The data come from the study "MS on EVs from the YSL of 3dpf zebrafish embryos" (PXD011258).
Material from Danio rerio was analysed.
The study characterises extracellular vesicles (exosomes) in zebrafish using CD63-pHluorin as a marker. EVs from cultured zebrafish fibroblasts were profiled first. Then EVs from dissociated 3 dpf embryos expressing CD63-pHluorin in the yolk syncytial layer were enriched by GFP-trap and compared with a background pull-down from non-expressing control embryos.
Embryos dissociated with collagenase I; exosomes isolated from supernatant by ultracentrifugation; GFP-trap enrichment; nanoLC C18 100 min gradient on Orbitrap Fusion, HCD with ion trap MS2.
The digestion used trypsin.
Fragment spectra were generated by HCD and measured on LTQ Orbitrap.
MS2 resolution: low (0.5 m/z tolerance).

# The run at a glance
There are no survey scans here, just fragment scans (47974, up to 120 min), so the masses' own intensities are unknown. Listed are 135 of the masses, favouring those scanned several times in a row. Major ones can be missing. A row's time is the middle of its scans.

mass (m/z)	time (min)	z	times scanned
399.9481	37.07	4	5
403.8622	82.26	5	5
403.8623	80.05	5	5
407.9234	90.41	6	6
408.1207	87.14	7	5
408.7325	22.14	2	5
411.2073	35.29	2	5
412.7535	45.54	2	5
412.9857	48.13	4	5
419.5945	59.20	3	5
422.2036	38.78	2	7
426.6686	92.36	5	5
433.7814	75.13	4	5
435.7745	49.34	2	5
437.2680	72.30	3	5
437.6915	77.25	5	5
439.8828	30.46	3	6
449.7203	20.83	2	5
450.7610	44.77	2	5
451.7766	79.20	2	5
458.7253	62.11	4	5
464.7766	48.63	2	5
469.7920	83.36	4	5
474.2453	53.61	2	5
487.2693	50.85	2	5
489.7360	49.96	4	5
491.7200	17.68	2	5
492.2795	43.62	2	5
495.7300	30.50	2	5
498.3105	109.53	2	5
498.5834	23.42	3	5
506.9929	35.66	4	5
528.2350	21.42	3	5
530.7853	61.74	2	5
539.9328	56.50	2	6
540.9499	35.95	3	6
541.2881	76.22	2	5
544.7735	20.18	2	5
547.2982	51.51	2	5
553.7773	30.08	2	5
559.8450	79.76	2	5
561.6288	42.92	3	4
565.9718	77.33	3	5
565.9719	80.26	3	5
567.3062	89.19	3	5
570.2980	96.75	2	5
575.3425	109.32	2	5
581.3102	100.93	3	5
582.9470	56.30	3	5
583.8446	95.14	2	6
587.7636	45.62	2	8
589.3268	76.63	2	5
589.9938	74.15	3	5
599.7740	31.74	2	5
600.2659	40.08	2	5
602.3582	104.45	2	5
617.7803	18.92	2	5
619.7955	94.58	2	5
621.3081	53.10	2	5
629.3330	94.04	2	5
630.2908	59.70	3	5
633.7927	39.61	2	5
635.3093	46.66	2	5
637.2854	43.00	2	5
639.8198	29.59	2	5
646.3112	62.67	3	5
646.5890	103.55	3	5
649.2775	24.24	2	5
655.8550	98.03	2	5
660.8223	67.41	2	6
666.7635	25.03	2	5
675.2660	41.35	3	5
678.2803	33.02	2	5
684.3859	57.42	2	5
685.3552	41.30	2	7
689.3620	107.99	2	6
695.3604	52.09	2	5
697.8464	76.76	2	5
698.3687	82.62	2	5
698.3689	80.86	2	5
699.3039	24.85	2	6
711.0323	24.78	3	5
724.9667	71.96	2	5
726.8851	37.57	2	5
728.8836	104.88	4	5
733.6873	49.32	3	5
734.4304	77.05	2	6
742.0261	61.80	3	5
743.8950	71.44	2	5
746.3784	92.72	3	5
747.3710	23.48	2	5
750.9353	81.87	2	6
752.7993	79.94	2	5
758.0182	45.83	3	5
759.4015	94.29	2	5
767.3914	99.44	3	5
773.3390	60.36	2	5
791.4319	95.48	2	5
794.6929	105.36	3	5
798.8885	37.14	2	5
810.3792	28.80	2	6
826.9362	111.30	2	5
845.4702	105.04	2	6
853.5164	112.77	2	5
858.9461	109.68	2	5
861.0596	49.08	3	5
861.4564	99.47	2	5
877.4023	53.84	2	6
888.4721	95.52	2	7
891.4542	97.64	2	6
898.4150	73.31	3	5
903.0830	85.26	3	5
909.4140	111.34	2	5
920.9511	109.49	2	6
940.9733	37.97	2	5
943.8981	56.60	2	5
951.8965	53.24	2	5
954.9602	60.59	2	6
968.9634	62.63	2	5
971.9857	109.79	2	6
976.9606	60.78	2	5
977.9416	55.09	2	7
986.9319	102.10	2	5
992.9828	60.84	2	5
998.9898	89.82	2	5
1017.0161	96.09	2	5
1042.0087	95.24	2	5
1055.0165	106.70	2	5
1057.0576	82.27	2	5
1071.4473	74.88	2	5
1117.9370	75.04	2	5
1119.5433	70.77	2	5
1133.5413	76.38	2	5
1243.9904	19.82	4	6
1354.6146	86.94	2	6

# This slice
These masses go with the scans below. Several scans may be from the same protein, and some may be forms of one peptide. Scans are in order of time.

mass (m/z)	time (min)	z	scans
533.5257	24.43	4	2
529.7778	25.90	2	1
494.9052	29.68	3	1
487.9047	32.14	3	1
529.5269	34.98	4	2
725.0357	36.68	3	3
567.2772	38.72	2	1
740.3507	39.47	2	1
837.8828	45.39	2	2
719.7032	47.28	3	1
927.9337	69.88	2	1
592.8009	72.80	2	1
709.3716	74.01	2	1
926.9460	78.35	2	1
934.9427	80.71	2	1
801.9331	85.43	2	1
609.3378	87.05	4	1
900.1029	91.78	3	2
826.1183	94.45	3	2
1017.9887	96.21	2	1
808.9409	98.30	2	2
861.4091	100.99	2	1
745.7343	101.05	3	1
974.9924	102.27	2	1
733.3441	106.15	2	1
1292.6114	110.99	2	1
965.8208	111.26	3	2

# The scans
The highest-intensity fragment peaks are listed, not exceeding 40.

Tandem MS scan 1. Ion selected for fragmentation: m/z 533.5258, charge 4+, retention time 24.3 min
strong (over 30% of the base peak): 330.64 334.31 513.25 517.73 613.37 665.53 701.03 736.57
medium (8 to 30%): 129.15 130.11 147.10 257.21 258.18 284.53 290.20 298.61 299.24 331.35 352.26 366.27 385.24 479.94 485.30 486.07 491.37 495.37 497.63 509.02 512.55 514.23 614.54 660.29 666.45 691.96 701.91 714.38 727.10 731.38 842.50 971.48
First choice: IRDQM(ox)AATEQEKTPLQQK
Confidence in the match: secure, 99%
Source protein: Calcium-transporting ATPase (atp2a1, Q642Z0)
Explained peaks:
ion	m/z
y1-H2O+	129.15
y1+	147.10
b4++ or y2-H2O+	257.21
b5++	330.64
b6++	366.27
b3+	385.24
y13+++	491.37
b4-H2O+	495.37
b4+	513.25
b4+ isotope	514.23
y5+	613.37
b5+	660.29
y11++	665.53
y12-H2O++	691.96
y12++	701.03
y6+	714.38
b6+	731.38
y13++	736.57
y7+	842.50
y8+	971.48

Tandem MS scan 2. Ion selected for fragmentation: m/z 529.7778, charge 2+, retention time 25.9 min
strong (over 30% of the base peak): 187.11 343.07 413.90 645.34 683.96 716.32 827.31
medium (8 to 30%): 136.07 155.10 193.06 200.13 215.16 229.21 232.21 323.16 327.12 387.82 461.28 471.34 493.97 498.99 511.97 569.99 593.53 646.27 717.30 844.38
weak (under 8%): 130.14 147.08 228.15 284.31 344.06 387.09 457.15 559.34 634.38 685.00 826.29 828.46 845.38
First choice: DVQAPSSNIK
Confidence in the match: secure, 99%
Source protein: NPC intracellular cholesterol transporter 1 isoform X1 (npc1, A0A2R8Q2J0)
Explained peaks:
ion	m/z
y1-NH3+	130.14
y1+	147.08
a2+	187.11
b2+	215.16
y6++	323.16
b3+	343.07
y4+	461.28
y6+	645.34
y6+ isotope	646.27
y7+	716.32
y7+ isotope	717.30
y8-H2O+	826.29
y8-NH3+	827.31
y8-NH3+ isotope	828.46
y8+	844.38
y8+ isotope	845.38

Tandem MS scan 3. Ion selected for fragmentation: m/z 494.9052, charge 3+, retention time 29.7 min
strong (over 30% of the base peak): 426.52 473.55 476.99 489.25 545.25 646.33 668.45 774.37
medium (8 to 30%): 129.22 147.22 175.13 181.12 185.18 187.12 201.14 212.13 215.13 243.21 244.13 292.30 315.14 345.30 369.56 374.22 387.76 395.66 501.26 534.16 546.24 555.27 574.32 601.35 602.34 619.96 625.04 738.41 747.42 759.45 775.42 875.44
First choice: M(ox)PEEELHQQIGR
Confidence in the match: secure, 99%
Source protein: NPC intracellular cholesterol transporter 1 isoform X1 (npc1, A0A2R8Q2J0)
Explained peaks:
ion	m/z
y1+	175.13
y2-NH3+	215.13
y3+	345.30
b3+	374.22
y7++	426.52
precursor-H2O+++	489.25
y9++	555.27
y5+	601.35
y10++	619.96
y11++	668.45
y6+	738.41

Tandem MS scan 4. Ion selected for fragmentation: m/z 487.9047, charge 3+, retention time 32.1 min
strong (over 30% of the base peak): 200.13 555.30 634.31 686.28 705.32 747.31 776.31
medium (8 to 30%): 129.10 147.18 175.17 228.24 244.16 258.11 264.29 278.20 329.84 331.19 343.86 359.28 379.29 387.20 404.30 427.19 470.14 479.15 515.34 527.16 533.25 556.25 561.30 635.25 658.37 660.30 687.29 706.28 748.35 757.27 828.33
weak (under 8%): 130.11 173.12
First choice: (ac)-IRDQMAATEQEK
Confidence in the match: probable, 85%
Runners-up: none of these - outside chance, 15%
Source protein: Calcium-transporting ATPase (atp2a1, Q642Z0)
Explained peaks:
ion	m/z
y1-H2O+	129.10
y1+	147.18
y2-H2O+	258.11
b4++	278.20
b5++	343.86
b6++	379.29
y3-NH3+	387.20
y3+	404.30
b3+	427.19
y4+	533.25
b4+	555.30
b4+ isotope	556.25
y5+	634.31
y5+ isotope	635.25
b11++	658.37
b5+	686.28
b5+ isotope	687.29
y6+	705.32
y6+ isotope	706.28
b6+	757.27
y7+	776.31
b7+	828.33

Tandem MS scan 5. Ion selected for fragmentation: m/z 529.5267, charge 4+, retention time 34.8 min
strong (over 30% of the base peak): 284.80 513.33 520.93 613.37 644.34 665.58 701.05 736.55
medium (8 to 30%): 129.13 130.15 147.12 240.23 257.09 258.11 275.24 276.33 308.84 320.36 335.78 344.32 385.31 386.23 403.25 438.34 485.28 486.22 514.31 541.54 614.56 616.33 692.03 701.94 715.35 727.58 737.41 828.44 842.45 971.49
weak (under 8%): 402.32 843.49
Relative to scan 1, this peptide measures about 16.00 Da lighter. Shared peaks include scan 1's b4+, y1+, y5+, y7+, y8+, y11++, y12++ and y13++. Shifted by that mass: scan 1's b5+ to 644.34, b6+ to 715.35.
First choice: IRDQMAATEQEKTPLQQK
Confidence in the match: secure, 99%
Source protein: Calcium-transporting ATPase (atp2a1, Q642Z0)
Explained peaks:
ion	m/z
y1-H2O+	129.13
y1+	147.12
b4++ or y2-H2O+	257.09
y2+	275.24
b3+ or y3-H2O+	385.31
y3+	403.25
a4+ or y13-H2O+++	485.28
b4+	513.33
b4+ isotope	514.31
y9-H2O++	541.54
y5+	613.37
a5+ or y16+++	616.33
b5+	644.34
y11++	665.58
y12-H2O++	692.03
y12++	701.05
b6+	715.35
y13-H2O++	727.58
y13++	736.55
y7+	842.45
y7+ isotope	843.49
y8+	971.49

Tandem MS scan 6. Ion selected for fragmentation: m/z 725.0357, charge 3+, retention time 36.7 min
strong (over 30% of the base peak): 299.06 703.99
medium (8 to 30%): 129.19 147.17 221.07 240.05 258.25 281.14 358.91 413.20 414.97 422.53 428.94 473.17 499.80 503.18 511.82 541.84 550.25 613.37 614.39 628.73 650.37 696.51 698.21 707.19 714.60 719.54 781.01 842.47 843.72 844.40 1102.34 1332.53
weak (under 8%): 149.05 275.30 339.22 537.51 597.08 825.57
Compared with scan 1, this peptide measures about 42.01 Da heavier. The peaks in common include that scan's y1+, y5+, y6+ and y7+.
First choice: (ac)-IRDQM(ox)AATEQEKTPLQQK
Confidence in the match: favoured, 70%
Runners-up: none of these - outside chance, 30%
Source protein: Calcium-transporting ATPase (atp2a1, Q642Z0), if the peptide is right
Explained peaks:
ion	m/z
y1-H2O+	129.19
y1+	147.17
y2-NH3+	258.25
y2+	275.30
b8++	473.17
y9++	550.25
y5+	613.37
y5+ isotope	614.39
y6-H2O+	696.51
y6+	714.60
b13++	781.01
y7-NH3+	825.57
y7+	842.47
b7+	844.40

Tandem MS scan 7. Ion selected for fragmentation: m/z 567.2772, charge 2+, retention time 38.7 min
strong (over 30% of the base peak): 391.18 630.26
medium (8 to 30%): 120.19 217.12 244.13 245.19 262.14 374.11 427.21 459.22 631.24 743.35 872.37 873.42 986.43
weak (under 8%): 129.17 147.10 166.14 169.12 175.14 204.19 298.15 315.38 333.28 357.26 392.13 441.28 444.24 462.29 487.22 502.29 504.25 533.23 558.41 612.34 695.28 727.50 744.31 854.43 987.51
First choice: FNELPAEEGK
Confidence in the match: secure, 99%
Source protein: Calcium-transporting ATPase (atp2a1, Q642Z0)
Explained peaks:
ion	m/z
y1-H2O+	129.17
y1+	147.10
y2+	204.19
b2-H2O+	244.13
b2-NH3+	245.19
b2+	262.14
y3+	333.28
b3-NH3+	374.11
b3+	391.18
b3+ isotope	392.13
y4-H2O+	444.24
y4+	462.29
b4-NH3+	487.22
b4+	504.25
y5+	533.23
precursor-H2O++	558.41
y6-H2O+	612.34
y6+	630.26
y6+ isotope	631.24
y7+	743.35
y7+ isotope	744.31
y8-H2O+	854.43
y8+	872.37
y8+ isotope	873.42
y9+	986.43

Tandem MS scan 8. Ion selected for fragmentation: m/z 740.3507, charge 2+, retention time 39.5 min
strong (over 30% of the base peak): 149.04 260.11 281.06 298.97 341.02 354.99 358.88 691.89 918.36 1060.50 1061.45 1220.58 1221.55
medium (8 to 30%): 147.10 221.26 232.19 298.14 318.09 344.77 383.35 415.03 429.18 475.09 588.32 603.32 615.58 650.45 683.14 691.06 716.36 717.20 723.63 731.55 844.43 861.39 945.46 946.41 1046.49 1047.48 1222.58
First choice: VC(cam)C(cam)DTQQLNTLK
Confidence in the match: secure, 99%
Source protein: NPC intracellular cholesterol transporter 1 isoform X1 (npc1, A0A2R8Q2J0)
Explained peaks:
ion	m/z
y1+	147.10
a2+	232.19
y2+	260.11
y6++	358.88
y4+	475.09
y5+	588.32
y11++	691.06
y6+	716.36
precursor-H2O++	731.55
y7+	844.43
y8+	945.46
y8+ isotope	946.41
y9+	1060.50
y10+	1220.58

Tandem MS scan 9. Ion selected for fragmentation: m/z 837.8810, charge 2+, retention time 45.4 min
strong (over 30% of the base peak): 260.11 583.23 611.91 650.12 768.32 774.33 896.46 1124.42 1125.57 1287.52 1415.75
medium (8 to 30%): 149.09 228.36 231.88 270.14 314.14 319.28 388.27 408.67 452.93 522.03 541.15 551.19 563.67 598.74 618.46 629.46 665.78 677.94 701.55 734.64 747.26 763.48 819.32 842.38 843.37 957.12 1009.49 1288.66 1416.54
First choice: MQQYDLQGQTYGSR
Confidence in the match: secure, 99%
Source protein: BOS complex subunit ncln (ncln, Q6NZ07)
Explained peaks:
ion	m/z
b2+	260.11
y3+	319.28
b3+	388.27
b4+	551.19
y5+	583.23
y13-H2O++	763.48
y7+	768.32
y8+	896.46
y9+	1009.49
y10+	1124.42
y10+ isotope	1125.57
y11+	1287.52
y11+ isotope	1288.66
y12+	1415.75

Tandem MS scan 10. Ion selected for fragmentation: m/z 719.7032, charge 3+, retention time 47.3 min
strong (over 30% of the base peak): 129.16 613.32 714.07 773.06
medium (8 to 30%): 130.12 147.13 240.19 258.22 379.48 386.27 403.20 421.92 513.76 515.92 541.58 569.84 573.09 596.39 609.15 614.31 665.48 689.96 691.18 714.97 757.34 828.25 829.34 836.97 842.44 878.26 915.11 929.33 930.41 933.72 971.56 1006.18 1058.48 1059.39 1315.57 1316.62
Against scan 5, this peptide measures about 42.01 Da heavier. Recurring here: scan 5's y1+, y3+, y5+, y7+, y8+ and y11++. Moved by the same mass: that scan's b6+ to 757.34.
First choice: (ac)-IRDQMAATEQEKTPLQQK
Confidence in the match: uncertain, 50%
Runners-up: none of these - uncertain, 50%
Source protein: Calcium-transporting ATPase (atp2a1, Q642Z0), if the peptide is right
Explained peaks:
ion	m/z
y1+	147.13
b6++	379.48
y3+	403.20
y7++	421.92
b13+++	515.92
y5-NH3+	596.39
y5+	613.32
y5+ isotope	614.31
y11++	665.48
b6+	757.34
b13++	773.06
b7+	828.25
b7+ isotope	829.34
y7+	842.44
b15++	878.26
b8+	929.33
b8+ isotope	930.41
y8+	971.56
b17++	1006.18
b9+	1058.48
b9+ isotope	1059.39
b11+	1315.57
b11+ isotope	1316.62

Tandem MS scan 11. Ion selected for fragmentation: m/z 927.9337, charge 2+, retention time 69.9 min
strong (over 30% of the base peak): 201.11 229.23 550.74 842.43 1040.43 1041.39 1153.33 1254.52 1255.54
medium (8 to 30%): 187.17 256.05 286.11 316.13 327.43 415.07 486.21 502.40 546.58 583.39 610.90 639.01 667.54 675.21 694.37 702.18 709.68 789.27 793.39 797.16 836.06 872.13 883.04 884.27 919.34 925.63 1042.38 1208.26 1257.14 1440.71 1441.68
First choice: VEGESVTLDQYDIS(fo)GSK
Confidence in the match: uncertain, 45%
Runners-up: VEGESVTLDQYDISGS(fo)K - uncertain, 40%; none of these - outside chance, 15%
Source protein: Calcium-transporting ATPase (atp2a1, Q642Z0)
Explained peaks (top candidate):
ion	m/z
a2+	201.11
b2+	229.23
b3+	286.11
b4+	415.07
b5+ or y5-NH3+	502.40
b6-H2O+	583.39
b7+	702.18
y7+	797.16
y8+	925.63
y9+	1040.43
y10+	1153.33
y11+	1254.52
y11+ isotope	1255.54
y13+	1440.71

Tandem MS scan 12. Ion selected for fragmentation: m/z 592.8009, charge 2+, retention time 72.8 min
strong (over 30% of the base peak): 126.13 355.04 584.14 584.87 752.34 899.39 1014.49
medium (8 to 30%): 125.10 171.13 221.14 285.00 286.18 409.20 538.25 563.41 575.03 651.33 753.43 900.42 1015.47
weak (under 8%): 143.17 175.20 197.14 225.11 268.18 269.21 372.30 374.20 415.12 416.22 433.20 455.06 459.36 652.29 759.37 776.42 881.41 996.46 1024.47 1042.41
First choice: (ac)-KDFTLEFSR
Confidence in the match: probable, 85%
Runners-up: none of these - outside chance, 15%
Source protein: Calcium-transporting ATPase (atp2a1, Q642Z0)
Explained peaks:
ion	m/z
a1+	143.17
b1+	171.13
y1+	175.20
b2-H2O+	268.18
b2-NH3+	269.21
b2+	286.18
y3+	409.20
b3-H2O+	415.12
b3+	433.20
y4+	538.25
precursor-H2O++	584.14
y5+	651.33
y5+ isotope	652.29
y6+	752.34
y6+ isotope	753.43
b6-NH3+	759.37
b6+	776.42
y7-H2O+	881.41
y7+	899.39
y7+ isotope	900.42
y8-H2O+	996.46
y8+	1014.49
y8+ isotope	1015.47

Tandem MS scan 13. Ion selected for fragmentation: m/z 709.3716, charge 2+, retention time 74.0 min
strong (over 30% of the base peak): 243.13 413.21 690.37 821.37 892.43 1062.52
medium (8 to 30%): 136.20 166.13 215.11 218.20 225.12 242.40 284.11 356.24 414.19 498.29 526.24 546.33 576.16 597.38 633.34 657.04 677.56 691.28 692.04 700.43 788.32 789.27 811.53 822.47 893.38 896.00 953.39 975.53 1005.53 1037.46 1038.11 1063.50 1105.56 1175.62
First choice: (ac)-AEIGIAMGSGTAVAK
Confidence in the match: probable, 85%
Runners-up: none of these - outside chance, 15%
Source protein: Calcium-transporting ATPase (atp2a1, Q642Z0)
Explained peaks:
ion	m/z
a2+	215.11
y2+	218.20
b2-H2O+	225.12
b2+	243.13
b3+	356.24
b4+	413.21
b4+ isotope	414.19
a5+	498.29
b5+	526.24
y6+	546.33
b6+	597.38
y7+	633.34
y8+	690.37
y8+ isotope	691.28
precursor-H2O++	700.43
y9+	821.37
y9+ isotope	822.47
y10+	892.43
y10+ isotope	893.38
y11+	1005.53
y12+	1062.52
y12+ isotope	1063.50
y13+	1175.62

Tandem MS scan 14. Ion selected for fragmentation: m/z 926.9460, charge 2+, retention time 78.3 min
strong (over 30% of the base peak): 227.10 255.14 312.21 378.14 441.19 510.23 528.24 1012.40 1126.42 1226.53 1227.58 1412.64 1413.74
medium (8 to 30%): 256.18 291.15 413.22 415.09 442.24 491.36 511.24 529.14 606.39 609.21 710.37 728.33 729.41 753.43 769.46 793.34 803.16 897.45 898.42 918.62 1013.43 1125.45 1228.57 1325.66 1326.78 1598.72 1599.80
First choice: (+26)-VEGESVTLDQYDISGSK
Confidence in the match: probable, 85%
Runners-up: none of these - outside chance, 15%
Source protein: Calcium-transporting ATPase (atp2a1, Q642Z0)
Explained peaks:
ion	m/z
a2+	227.10
b2+	255.14
y3+	291.15
b3+	312.21
y4+	378.14
a4+	413.22
b4+	441.19
b4+ isotope	442.24
y5+	491.36
b5-H2O+	510.23
b5+	528.24
b5+ isotope	529.14
y6+	606.39
b6-H2O+	609.21
b7-H2O+	710.37
b7+	728.33
y7+	769.46
y8+	897.45
y9+	1012.40
y9+ isotope	1013.43
y10+	1125.45
y11+	1226.53
y12+	1325.66
y13+	1412.64
y13+ isotope	1413.74
y15+	1598.72

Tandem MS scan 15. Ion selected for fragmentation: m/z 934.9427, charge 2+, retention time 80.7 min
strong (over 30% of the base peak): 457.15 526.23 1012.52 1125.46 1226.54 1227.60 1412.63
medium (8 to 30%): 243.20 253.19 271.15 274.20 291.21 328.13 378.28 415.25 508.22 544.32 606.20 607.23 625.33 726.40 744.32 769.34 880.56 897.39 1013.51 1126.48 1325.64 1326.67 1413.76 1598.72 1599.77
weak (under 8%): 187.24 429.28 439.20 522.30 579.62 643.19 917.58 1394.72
Against scan 14, this peptide measures about 15.99 Da heavier. Recurring here: that scan's y7+, y8+, y9+, y10+, y11+, y12+, y13+ and y15+. Moved by the same mass: scan 14's b2+ to 271.15, b3+ to 328.13, b4+ to 457.15, b5+ to 544.32, b7+ to 744.32.
First choice: (ac)-VEGESVTLDQYDISGSK
Confidence in the match: favoured, 65%
Runners-up: none of these - outside chance, 35%
Source protein: Calcium-transporting ATPase (atp2a1, Q642Z0), if the peptide is right
Explained peaks:
ion	m/z
a2+	243.20
b2-H2O+	253.19
b2+	271.15
y3-NH3+	274.20
y3+	291.21
b3+	328.13
y4+	378.28
a4+	429.28
b4-H2O+	439.20
b4+	457.15
b5-H2O+	526.23
b5+	544.32
y6+	606.20
b6-H2O+	625.33
b6+	643.19
b7-H2O+	726.40
b7+	744.32
y7+	769.34
y8+	897.39
y9+	1012.52
y9+ isotope	1013.51
y10+	1125.46
y10+ isotope	1126.48
y11+	1226.54
y11+ isotope	1227.60
y12+	1325.64
y12+ isotope	1326.67
y13-H2O+	1394.72
y13+	1412.63
y13+ isotope	1413.76
y15+	1598.72
y15+ isotope	1599.77

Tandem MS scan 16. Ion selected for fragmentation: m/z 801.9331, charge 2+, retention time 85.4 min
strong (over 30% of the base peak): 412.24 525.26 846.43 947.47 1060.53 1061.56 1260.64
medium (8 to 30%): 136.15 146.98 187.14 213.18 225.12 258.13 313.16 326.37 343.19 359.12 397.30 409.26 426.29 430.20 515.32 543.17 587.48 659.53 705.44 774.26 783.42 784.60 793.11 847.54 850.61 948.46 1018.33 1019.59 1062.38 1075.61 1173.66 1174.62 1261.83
First choice: VDQSILTGES(fo)VSVLK
Confidence in the match: outside chance, 30%
Runners-up: VDQSILTGES(fo)VSVIK - outside chance, 30%; VDQSILTGESVS(fo)VLK - outside chance, 30%; none of these - outside chance, 10%
Source protein: Calcium-transporting ATPase (atp2a1, Q642Z0)
Explained peaks (top candidate):
ion	m/z
y1+	146.98
a2+	187.14
b3+	343.19
y3+	359.12
b4-H2O+	412.24
b4+	430.20
a5+	515.32
b5-H2O+	525.26
b5+	543.17
y11++	587.48
precursor-H2O++	793.11
y8+	846.43
y8+ isotope	847.54
y9+	947.47
y9+ isotope	948.46
y10+	1060.53
y10+ isotope	1061.56
y11+	1173.66
y11+ isotope	1174.62
y12+	1260.64
y12+ isotope	1261.83

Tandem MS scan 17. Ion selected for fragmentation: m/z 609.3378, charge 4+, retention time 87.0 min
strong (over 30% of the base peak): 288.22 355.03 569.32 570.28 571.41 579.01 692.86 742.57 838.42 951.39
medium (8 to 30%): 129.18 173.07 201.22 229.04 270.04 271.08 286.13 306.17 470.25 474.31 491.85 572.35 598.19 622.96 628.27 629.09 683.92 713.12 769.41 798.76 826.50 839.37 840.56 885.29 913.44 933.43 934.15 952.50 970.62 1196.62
First choice: AREIVPGDIVEVSVGDKVPADIR
Confidence in the match: secure, 99%
Source protein: Calcium-transporting ATPase (atp2a1, Q642Z0)
Explained peaks:
ion	m/z
y2-NH3+	271.08
y5++	286.13
y2+	288.22
b4+	470.25
y4+	474.31
b5+	569.32
b5+ isotope	570.28
y5+ or y16+++	571.41
y11++	579.01
y18+++	622.96
y12++	628.27
y13++	692.86
y14++	742.57
y15++	798.76
b8+	838.42
b8+ isotope	839.37
y17++	885.29
y8+	913.44
y18++ or b9-H2O+	933.43
b9+	951.39
y9+	970.62

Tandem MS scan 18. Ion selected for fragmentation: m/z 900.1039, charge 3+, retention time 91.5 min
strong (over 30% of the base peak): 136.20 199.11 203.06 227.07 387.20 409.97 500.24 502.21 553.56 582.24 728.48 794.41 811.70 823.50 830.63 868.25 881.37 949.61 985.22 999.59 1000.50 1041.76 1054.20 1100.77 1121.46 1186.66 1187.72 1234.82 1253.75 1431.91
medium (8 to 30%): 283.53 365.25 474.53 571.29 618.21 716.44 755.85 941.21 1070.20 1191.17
First choice: ETPEC(cam)LAYFGVS(fo)ESTGLTPEQVKK
Confidence in the match: favoured, 75%
Runners-up: ETPEC(cam)LAYFGVSES(fo)TGLTPEQVKK - outside chance, 10%; none of these - outside chance, 15%
Source protein: Calcium-transporting ATPase (atp2a1, Q642Z0)
Explained peaks (top candidate):
ion	m/z
imm. Y	136.20
a2+	203.06
y4+	502.21
y13++	716.44
y6+	728.48
y15++	794.41
y22+++	823.50
y16++	868.25
y17++	949.61
y18++	985.22
y9+	999.59
y19++	1041.76
y10+	1100.77
y20++	1121.46
y22++	1234.82
y13+	1431.91

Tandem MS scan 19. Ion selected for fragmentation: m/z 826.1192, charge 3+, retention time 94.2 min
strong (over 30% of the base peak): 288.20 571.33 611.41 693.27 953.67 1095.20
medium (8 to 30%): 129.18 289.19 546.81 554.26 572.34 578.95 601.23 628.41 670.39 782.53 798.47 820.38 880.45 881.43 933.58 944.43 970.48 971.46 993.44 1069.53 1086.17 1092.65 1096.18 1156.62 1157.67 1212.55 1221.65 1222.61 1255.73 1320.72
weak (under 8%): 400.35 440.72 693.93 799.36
First choice: (ac)-AREIVPGDIVEVSVGDKVPADIR
Confidence in the match: outside chance, 30%
Runners-up: none of these - favoured, 70%
Source protein: Calcium-transporting ATPase (atp2a1, Q642Z0), if the peptide is right
Explained peaks:
ion	m/z
y2+	288.20
b8++	440.72
b10++	546.81
y5-NH3+	554.26
y5+	571.33
y5+ isotope	572.34
y11++	578.95
b11++ or b5+	611.41
y12++	628.41
y6+	670.39
y13++	693.27
b15++	782.53
y7+	798.47
y7+ isotope	799.36
precursor-H2O+++	820.38
b8+	880.45
b8+ isotope	881.43
y18++	933.58
b18-H2O++	944.43
b18++	953.67
y9+	970.48
y9+ isotope	971.46
b9+	993.44
y10+	1069.53
b21-H2O++	1086.17
b10+	1092.65
b21++	1095.20
y11+	1156.62
y11+ isotope	1157.67
b11+	1221.65
b11+ isotope	1222.61
y12+	1255.73
b12+	1320.72

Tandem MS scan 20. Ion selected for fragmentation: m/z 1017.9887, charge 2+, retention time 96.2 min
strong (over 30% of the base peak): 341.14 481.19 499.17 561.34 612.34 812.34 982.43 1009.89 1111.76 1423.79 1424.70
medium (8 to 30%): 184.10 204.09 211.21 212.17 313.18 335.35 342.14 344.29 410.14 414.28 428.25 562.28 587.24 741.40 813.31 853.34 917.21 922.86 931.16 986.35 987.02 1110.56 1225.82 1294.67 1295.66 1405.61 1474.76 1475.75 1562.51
First choice: (+26)-NAESAIEALKEYEPEMGK
Confidence in the match: probable, 90%
Source protein: Calcium-transporting ATPase (atp2a1, Q642Z0)
Explained peaks:
ion	m/z
a2+	184.10
y2+	204.09
b2+	212.17
a3+	313.18
y3+	335.35
b3+	341.14
b4-H2O+	410.14
b4+	428.25
b5-H2O+	481.19
b5+	499.17
y5+	561.34
y5+ isotope	562.28
b6+	612.34
b7+	741.40
b8+	812.34
b8+ isotope	813.31
y7+	853.34
y8+	982.43
precursor-NH3++	1009.89
y9+	1110.56
y11+	1294.67
y11+ isotope	1295.66
y12-H2O+	1405.61
y12+	1423.79
b13+	1474.76

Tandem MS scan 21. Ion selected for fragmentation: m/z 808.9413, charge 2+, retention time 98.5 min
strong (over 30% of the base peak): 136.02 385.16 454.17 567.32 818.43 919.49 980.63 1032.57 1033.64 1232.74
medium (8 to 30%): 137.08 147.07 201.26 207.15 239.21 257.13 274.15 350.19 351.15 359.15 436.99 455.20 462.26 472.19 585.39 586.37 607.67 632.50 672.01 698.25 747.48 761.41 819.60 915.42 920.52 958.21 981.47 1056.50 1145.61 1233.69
First choice: (ac)-VDQSILTGESVSVLK
Confidence in the match: uncertain, 45%
Runners-up: (ac)-VDQSILTGESVSVIK - uncertain, 45%
Source protein: Calcium-transporting ATPase (atp2a1, Q642Z0)
Explained peaks (top candidate):
ion	m/z
y1+	147.07
b2-H2O+	239.21
b2+	257.13
y3+	359.15
b3+	385.16
b4-H2O+	454.17
b4+	472.19
b5-H2O+	567.32
b5+	585.39
y6+	632.50
y13-H2O++	672.01
b6+	698.25
y7+	761.41
y8+	818.43
y8+ isotope	819.60
y9+	919.49
y9+ isotope	920.52
y10+	1032.57
y10+ isotope	1033.64
y11+	1145.61
y12+	1232.74
y12+ isotope	1233.69

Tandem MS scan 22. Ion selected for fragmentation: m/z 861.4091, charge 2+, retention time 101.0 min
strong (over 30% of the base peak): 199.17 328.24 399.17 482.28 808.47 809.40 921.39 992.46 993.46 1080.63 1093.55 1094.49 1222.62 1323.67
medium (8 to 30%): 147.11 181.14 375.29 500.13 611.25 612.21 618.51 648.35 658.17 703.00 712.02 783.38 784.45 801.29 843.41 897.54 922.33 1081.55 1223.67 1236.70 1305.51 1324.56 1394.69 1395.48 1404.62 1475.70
First choice: (ac)-VGEATETALC(cam)C(cam)LVEK
Confidence in the match: uncertain, 55%
Runners-up: none of these - uncertain, 45%
Source protein: Calcium-transporting ATPase (atp2a1, Q642Z0), if the peptide is right
Explained peaks:
ion	m/z
y1+	147.11
b2-H2O+	181.14
b2+	199.17
b3+	328.24
y3+	375.29
b4+	399.17
b5-H2O+	482.28
b5+	500.13
b6-H2O+	611.25
y5+	648.35
b8-H2O+	783.38
b8+	801.29
y6+	808.47
y6+ isotope	809.40
y7+	921.39
y7+ isotope	922.33
y8+	992.46
y9+	1093.55
y9+ isotope	1094.49
y10+	1222.62
y10+ isotope	1223.67
y11+	1323.67
y11+ isotope	1324.56
y12+	1394.69

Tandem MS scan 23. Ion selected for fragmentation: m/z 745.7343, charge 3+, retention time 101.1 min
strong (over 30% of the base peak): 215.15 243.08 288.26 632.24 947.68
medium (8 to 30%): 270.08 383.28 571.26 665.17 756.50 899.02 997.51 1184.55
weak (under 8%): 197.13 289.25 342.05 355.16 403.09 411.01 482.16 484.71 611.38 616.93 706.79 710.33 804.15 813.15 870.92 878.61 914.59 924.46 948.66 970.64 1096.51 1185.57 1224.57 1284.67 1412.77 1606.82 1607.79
First choice: EIVPGDIVEVS(fo)VGDKVPADIR
Confidence in the match: probable, 90%
Source protein: Calcium-transporting ATPase (atp2a1, Q642Z0)
Explained peaks:
ion	m/z
a2+	215.15
b2+	243.08
y2-H2O+	270.08
y2+	288.26
b3+	342.05
y3+	403.09
y5+	571.26
b6+	611.38
y18+++	632.24
y19+++	665.17
y13++	706.79
b14-H2O++	710.33
y14++	756.50
y15++	813.15
y16++	870.92
y17++	899.02
a9+	924.46
y18++	947.68
y9+	970.64
y19++	997.51
y11+	1184.55
y11+ isotope	1185.57
y13+	1412.77
y15-H2O+	1606.82
y15-H2O+ isotope	1607.79

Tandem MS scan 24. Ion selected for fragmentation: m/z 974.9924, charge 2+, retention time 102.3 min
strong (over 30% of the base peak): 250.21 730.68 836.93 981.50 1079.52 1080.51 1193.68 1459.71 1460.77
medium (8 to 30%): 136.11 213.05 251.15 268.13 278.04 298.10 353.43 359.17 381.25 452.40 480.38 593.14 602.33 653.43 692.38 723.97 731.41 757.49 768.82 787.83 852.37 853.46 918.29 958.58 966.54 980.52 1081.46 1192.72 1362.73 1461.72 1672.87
First choice: NYPDPGLIVQSYGADALR
Confidence in the match: secure, 99%
Source protein: Isoleucine--tRNA ligase, cytoplasmic (iars1, A0A8N7UZX0)
Explained peaks:
ion	m/z
imm. Y	136.11
a2+	250.21
b2+	278.04
y3+	359.17
y6+	602.33
y12++	653.43
y14++	730.68
b7+	757.49
y15++	787.83
y16++	836.93
y8+ or b8-H2O+	852.37
y17++	918.29
y9+	980.52
y10+	1079.52
y10+ isotope	1080.51
y11+	1192.72
y13+	1362.73
y14+	1459.71

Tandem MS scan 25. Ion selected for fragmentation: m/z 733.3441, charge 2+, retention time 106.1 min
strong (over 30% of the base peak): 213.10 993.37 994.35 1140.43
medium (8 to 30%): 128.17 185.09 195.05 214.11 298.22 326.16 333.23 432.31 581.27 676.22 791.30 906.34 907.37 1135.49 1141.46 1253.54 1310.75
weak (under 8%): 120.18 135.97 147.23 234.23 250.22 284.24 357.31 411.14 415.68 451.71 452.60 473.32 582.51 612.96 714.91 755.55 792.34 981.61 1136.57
First choice: (ac)-IGIFSDDEDVTGR
Confidence in the match: probable, 85%
Runners-up: none of these - outside chance, 15%
Source protein: Calcium-transporting ATPase (atp2a1, Q642Z0)
Explained peaks:
ion	m/z
imm. F	120.18
a1+	128.17
a2+	185.09
b2-H2O+	195.05
b2+	213.10
a3+	298.22
b3+	326.16
y3+	333.23
y4+	432.31
b4+	473.32
y6+	676.22
y7+	791.30
y7+ isotope	792.34
y8+	906.34
y8+ isotope	907.37
y9+	993.37
y9+ isotope	994.35
y10+	1140.43
y10+ isotope	1141.46
y11+	1253.54
y12+	1310.75

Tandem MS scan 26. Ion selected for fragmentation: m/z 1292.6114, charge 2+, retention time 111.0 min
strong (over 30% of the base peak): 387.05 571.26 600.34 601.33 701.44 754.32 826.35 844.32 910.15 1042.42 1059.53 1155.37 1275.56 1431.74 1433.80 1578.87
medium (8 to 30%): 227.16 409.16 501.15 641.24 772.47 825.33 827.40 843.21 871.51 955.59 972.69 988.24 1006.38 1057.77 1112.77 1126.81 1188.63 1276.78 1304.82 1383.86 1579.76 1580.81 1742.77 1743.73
First choice: no reliable match

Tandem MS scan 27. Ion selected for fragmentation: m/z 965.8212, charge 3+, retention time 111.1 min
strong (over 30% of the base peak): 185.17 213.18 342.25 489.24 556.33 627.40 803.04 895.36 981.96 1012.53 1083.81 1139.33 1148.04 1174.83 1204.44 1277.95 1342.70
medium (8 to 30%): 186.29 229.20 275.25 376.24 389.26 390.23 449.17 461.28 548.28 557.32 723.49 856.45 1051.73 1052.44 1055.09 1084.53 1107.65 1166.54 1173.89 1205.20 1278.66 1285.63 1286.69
First choice: IVEFLQGFDEITAM(ox)TGDGVNDAPALKK
Confidence in the match: favoured, 75%
Runners-up: IVEFLQGYDEITAMTGDGVNDAPALKK - outside chance, 20%
Source protein: Calcium-transporting ATPase (atp2a1, Q642Z0), if the peptide is right
Explained peaks (top candidate):
ion	m/z
a2+	185.17
b2+	213.18
y2+	275.25
b3+	342.25
a4+	461.28
b4+	489.24
y5+	556.33
y5+ isotope	557.32
y6+	627.40
b13-H2O++	723.49
y16++	803.04
y8+	856.45
y25+++	895.36
y19++	981.96
y10+	1012.53
y20++	1055.09
y21++	1083.81
y22++	1148.04
y12-H2O+	1166.54
y23++	1204.44
y24++	1277.95
y13+	1285.63

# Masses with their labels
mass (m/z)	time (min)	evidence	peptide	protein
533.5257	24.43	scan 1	IRDQM(ox)AATEQEKTPLQQK	atp2a1
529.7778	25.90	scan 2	DVQAPSSNIK	npc1
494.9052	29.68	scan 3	M(ox)PEEELHQQIGR	npc1
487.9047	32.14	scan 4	(ac)-IRDQMAATEQEK	atp2a1
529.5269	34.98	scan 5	IRDQMAATEQEKTPLQQK	atp2a1
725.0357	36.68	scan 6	(ac)-IRDQM(ox)AATEQEKTPLQQK (uncertain)	atp2a1, if the peptide is right
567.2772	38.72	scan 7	FNELPAEEGK	atp2a1
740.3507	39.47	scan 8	VC(cam)C(cam)DTQQLNTLK	npc1
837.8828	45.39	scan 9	MQQYDLQGQTYGSR	ncln
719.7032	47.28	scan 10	(ac)-IRDQMAATEQEKTPLQQK (uncertain)	atp2a1, if the peptide is right
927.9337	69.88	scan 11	VEGESVTLDQYDIS(fo)GSK (site uncertain)	atp2a1
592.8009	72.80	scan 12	(ac)-KDFTLEFSR	atp2a1
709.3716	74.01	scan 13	(ac)-AEIGIAMGSGTAVAK	atp2a1
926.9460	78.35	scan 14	(+26)-VEGESVTLDQYDISGSK	atp2a1
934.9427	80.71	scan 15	(ac)-VEGESVTLDQYDISGSK (uncertain)	atp2a1, if the peptide is right
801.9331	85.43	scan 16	VDQSILTGES(fo)VSVLK (site uncertain)	atp2a1
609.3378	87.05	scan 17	AREIVPGDIVEVSVGDKVPADIR	atp2a1
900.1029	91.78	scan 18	ETPEC(cam)LAYFGVS(fo)ESTGLTPEQVKK (site uncertain)	atp2a1
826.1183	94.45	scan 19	(ac)-AREIVPGDIVEVSVGDKVPADIR (only a guess)	atp2a1, if the peptide is right
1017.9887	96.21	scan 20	(+26)-NAESAIEALKEYEPEMGK	atp2a1
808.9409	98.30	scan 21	(ac)-VDQSILTGESVSVLK (I or L uncertain)	atp2a1
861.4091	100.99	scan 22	(ac)-VGEATETALC(cam)C(cam)LVEK (uncertain)	atp2a1, if the peptide is right
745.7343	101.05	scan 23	EIVPGDIVEVS(fo)VGDKVPADIR	atp2a1
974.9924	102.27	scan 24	NYPDPGLIVQSYGADALR	iars1
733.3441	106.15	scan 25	(ac)-IGIFSDDEDVTGR	atp2a1
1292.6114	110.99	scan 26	unlabelled	-
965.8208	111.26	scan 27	IVEFLQGFDEITAM(ox)TGDGVNDAPALKK (uncertain)	atp2a1, if the peptide is right

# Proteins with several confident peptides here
- Scans 1, 4, 5, 7, 11, 12, 13, 14, 16, 17, 18, 20, 21, 23 and 25: 12 peptides of Calcium-transporting ATPase (atp2a1, Q642Z0). These scans cover residues 8-31, 38-47, 111-128, 142-164, 175-189, 235-252, 372-388, 481-489, 639-651 and 714-728 of its 994 residues. Scans 6, 10, 15, 19, 22 and 27 may belong here too.
- Scans 2, 3 and 8: 3 peptides of NPC intracellular cholesterol transporter 1 isoform X1 (npc1, A0A2R8Q2J0). These scans cover residues 78-89, 161-170 and 717-728 of its 1277 residues.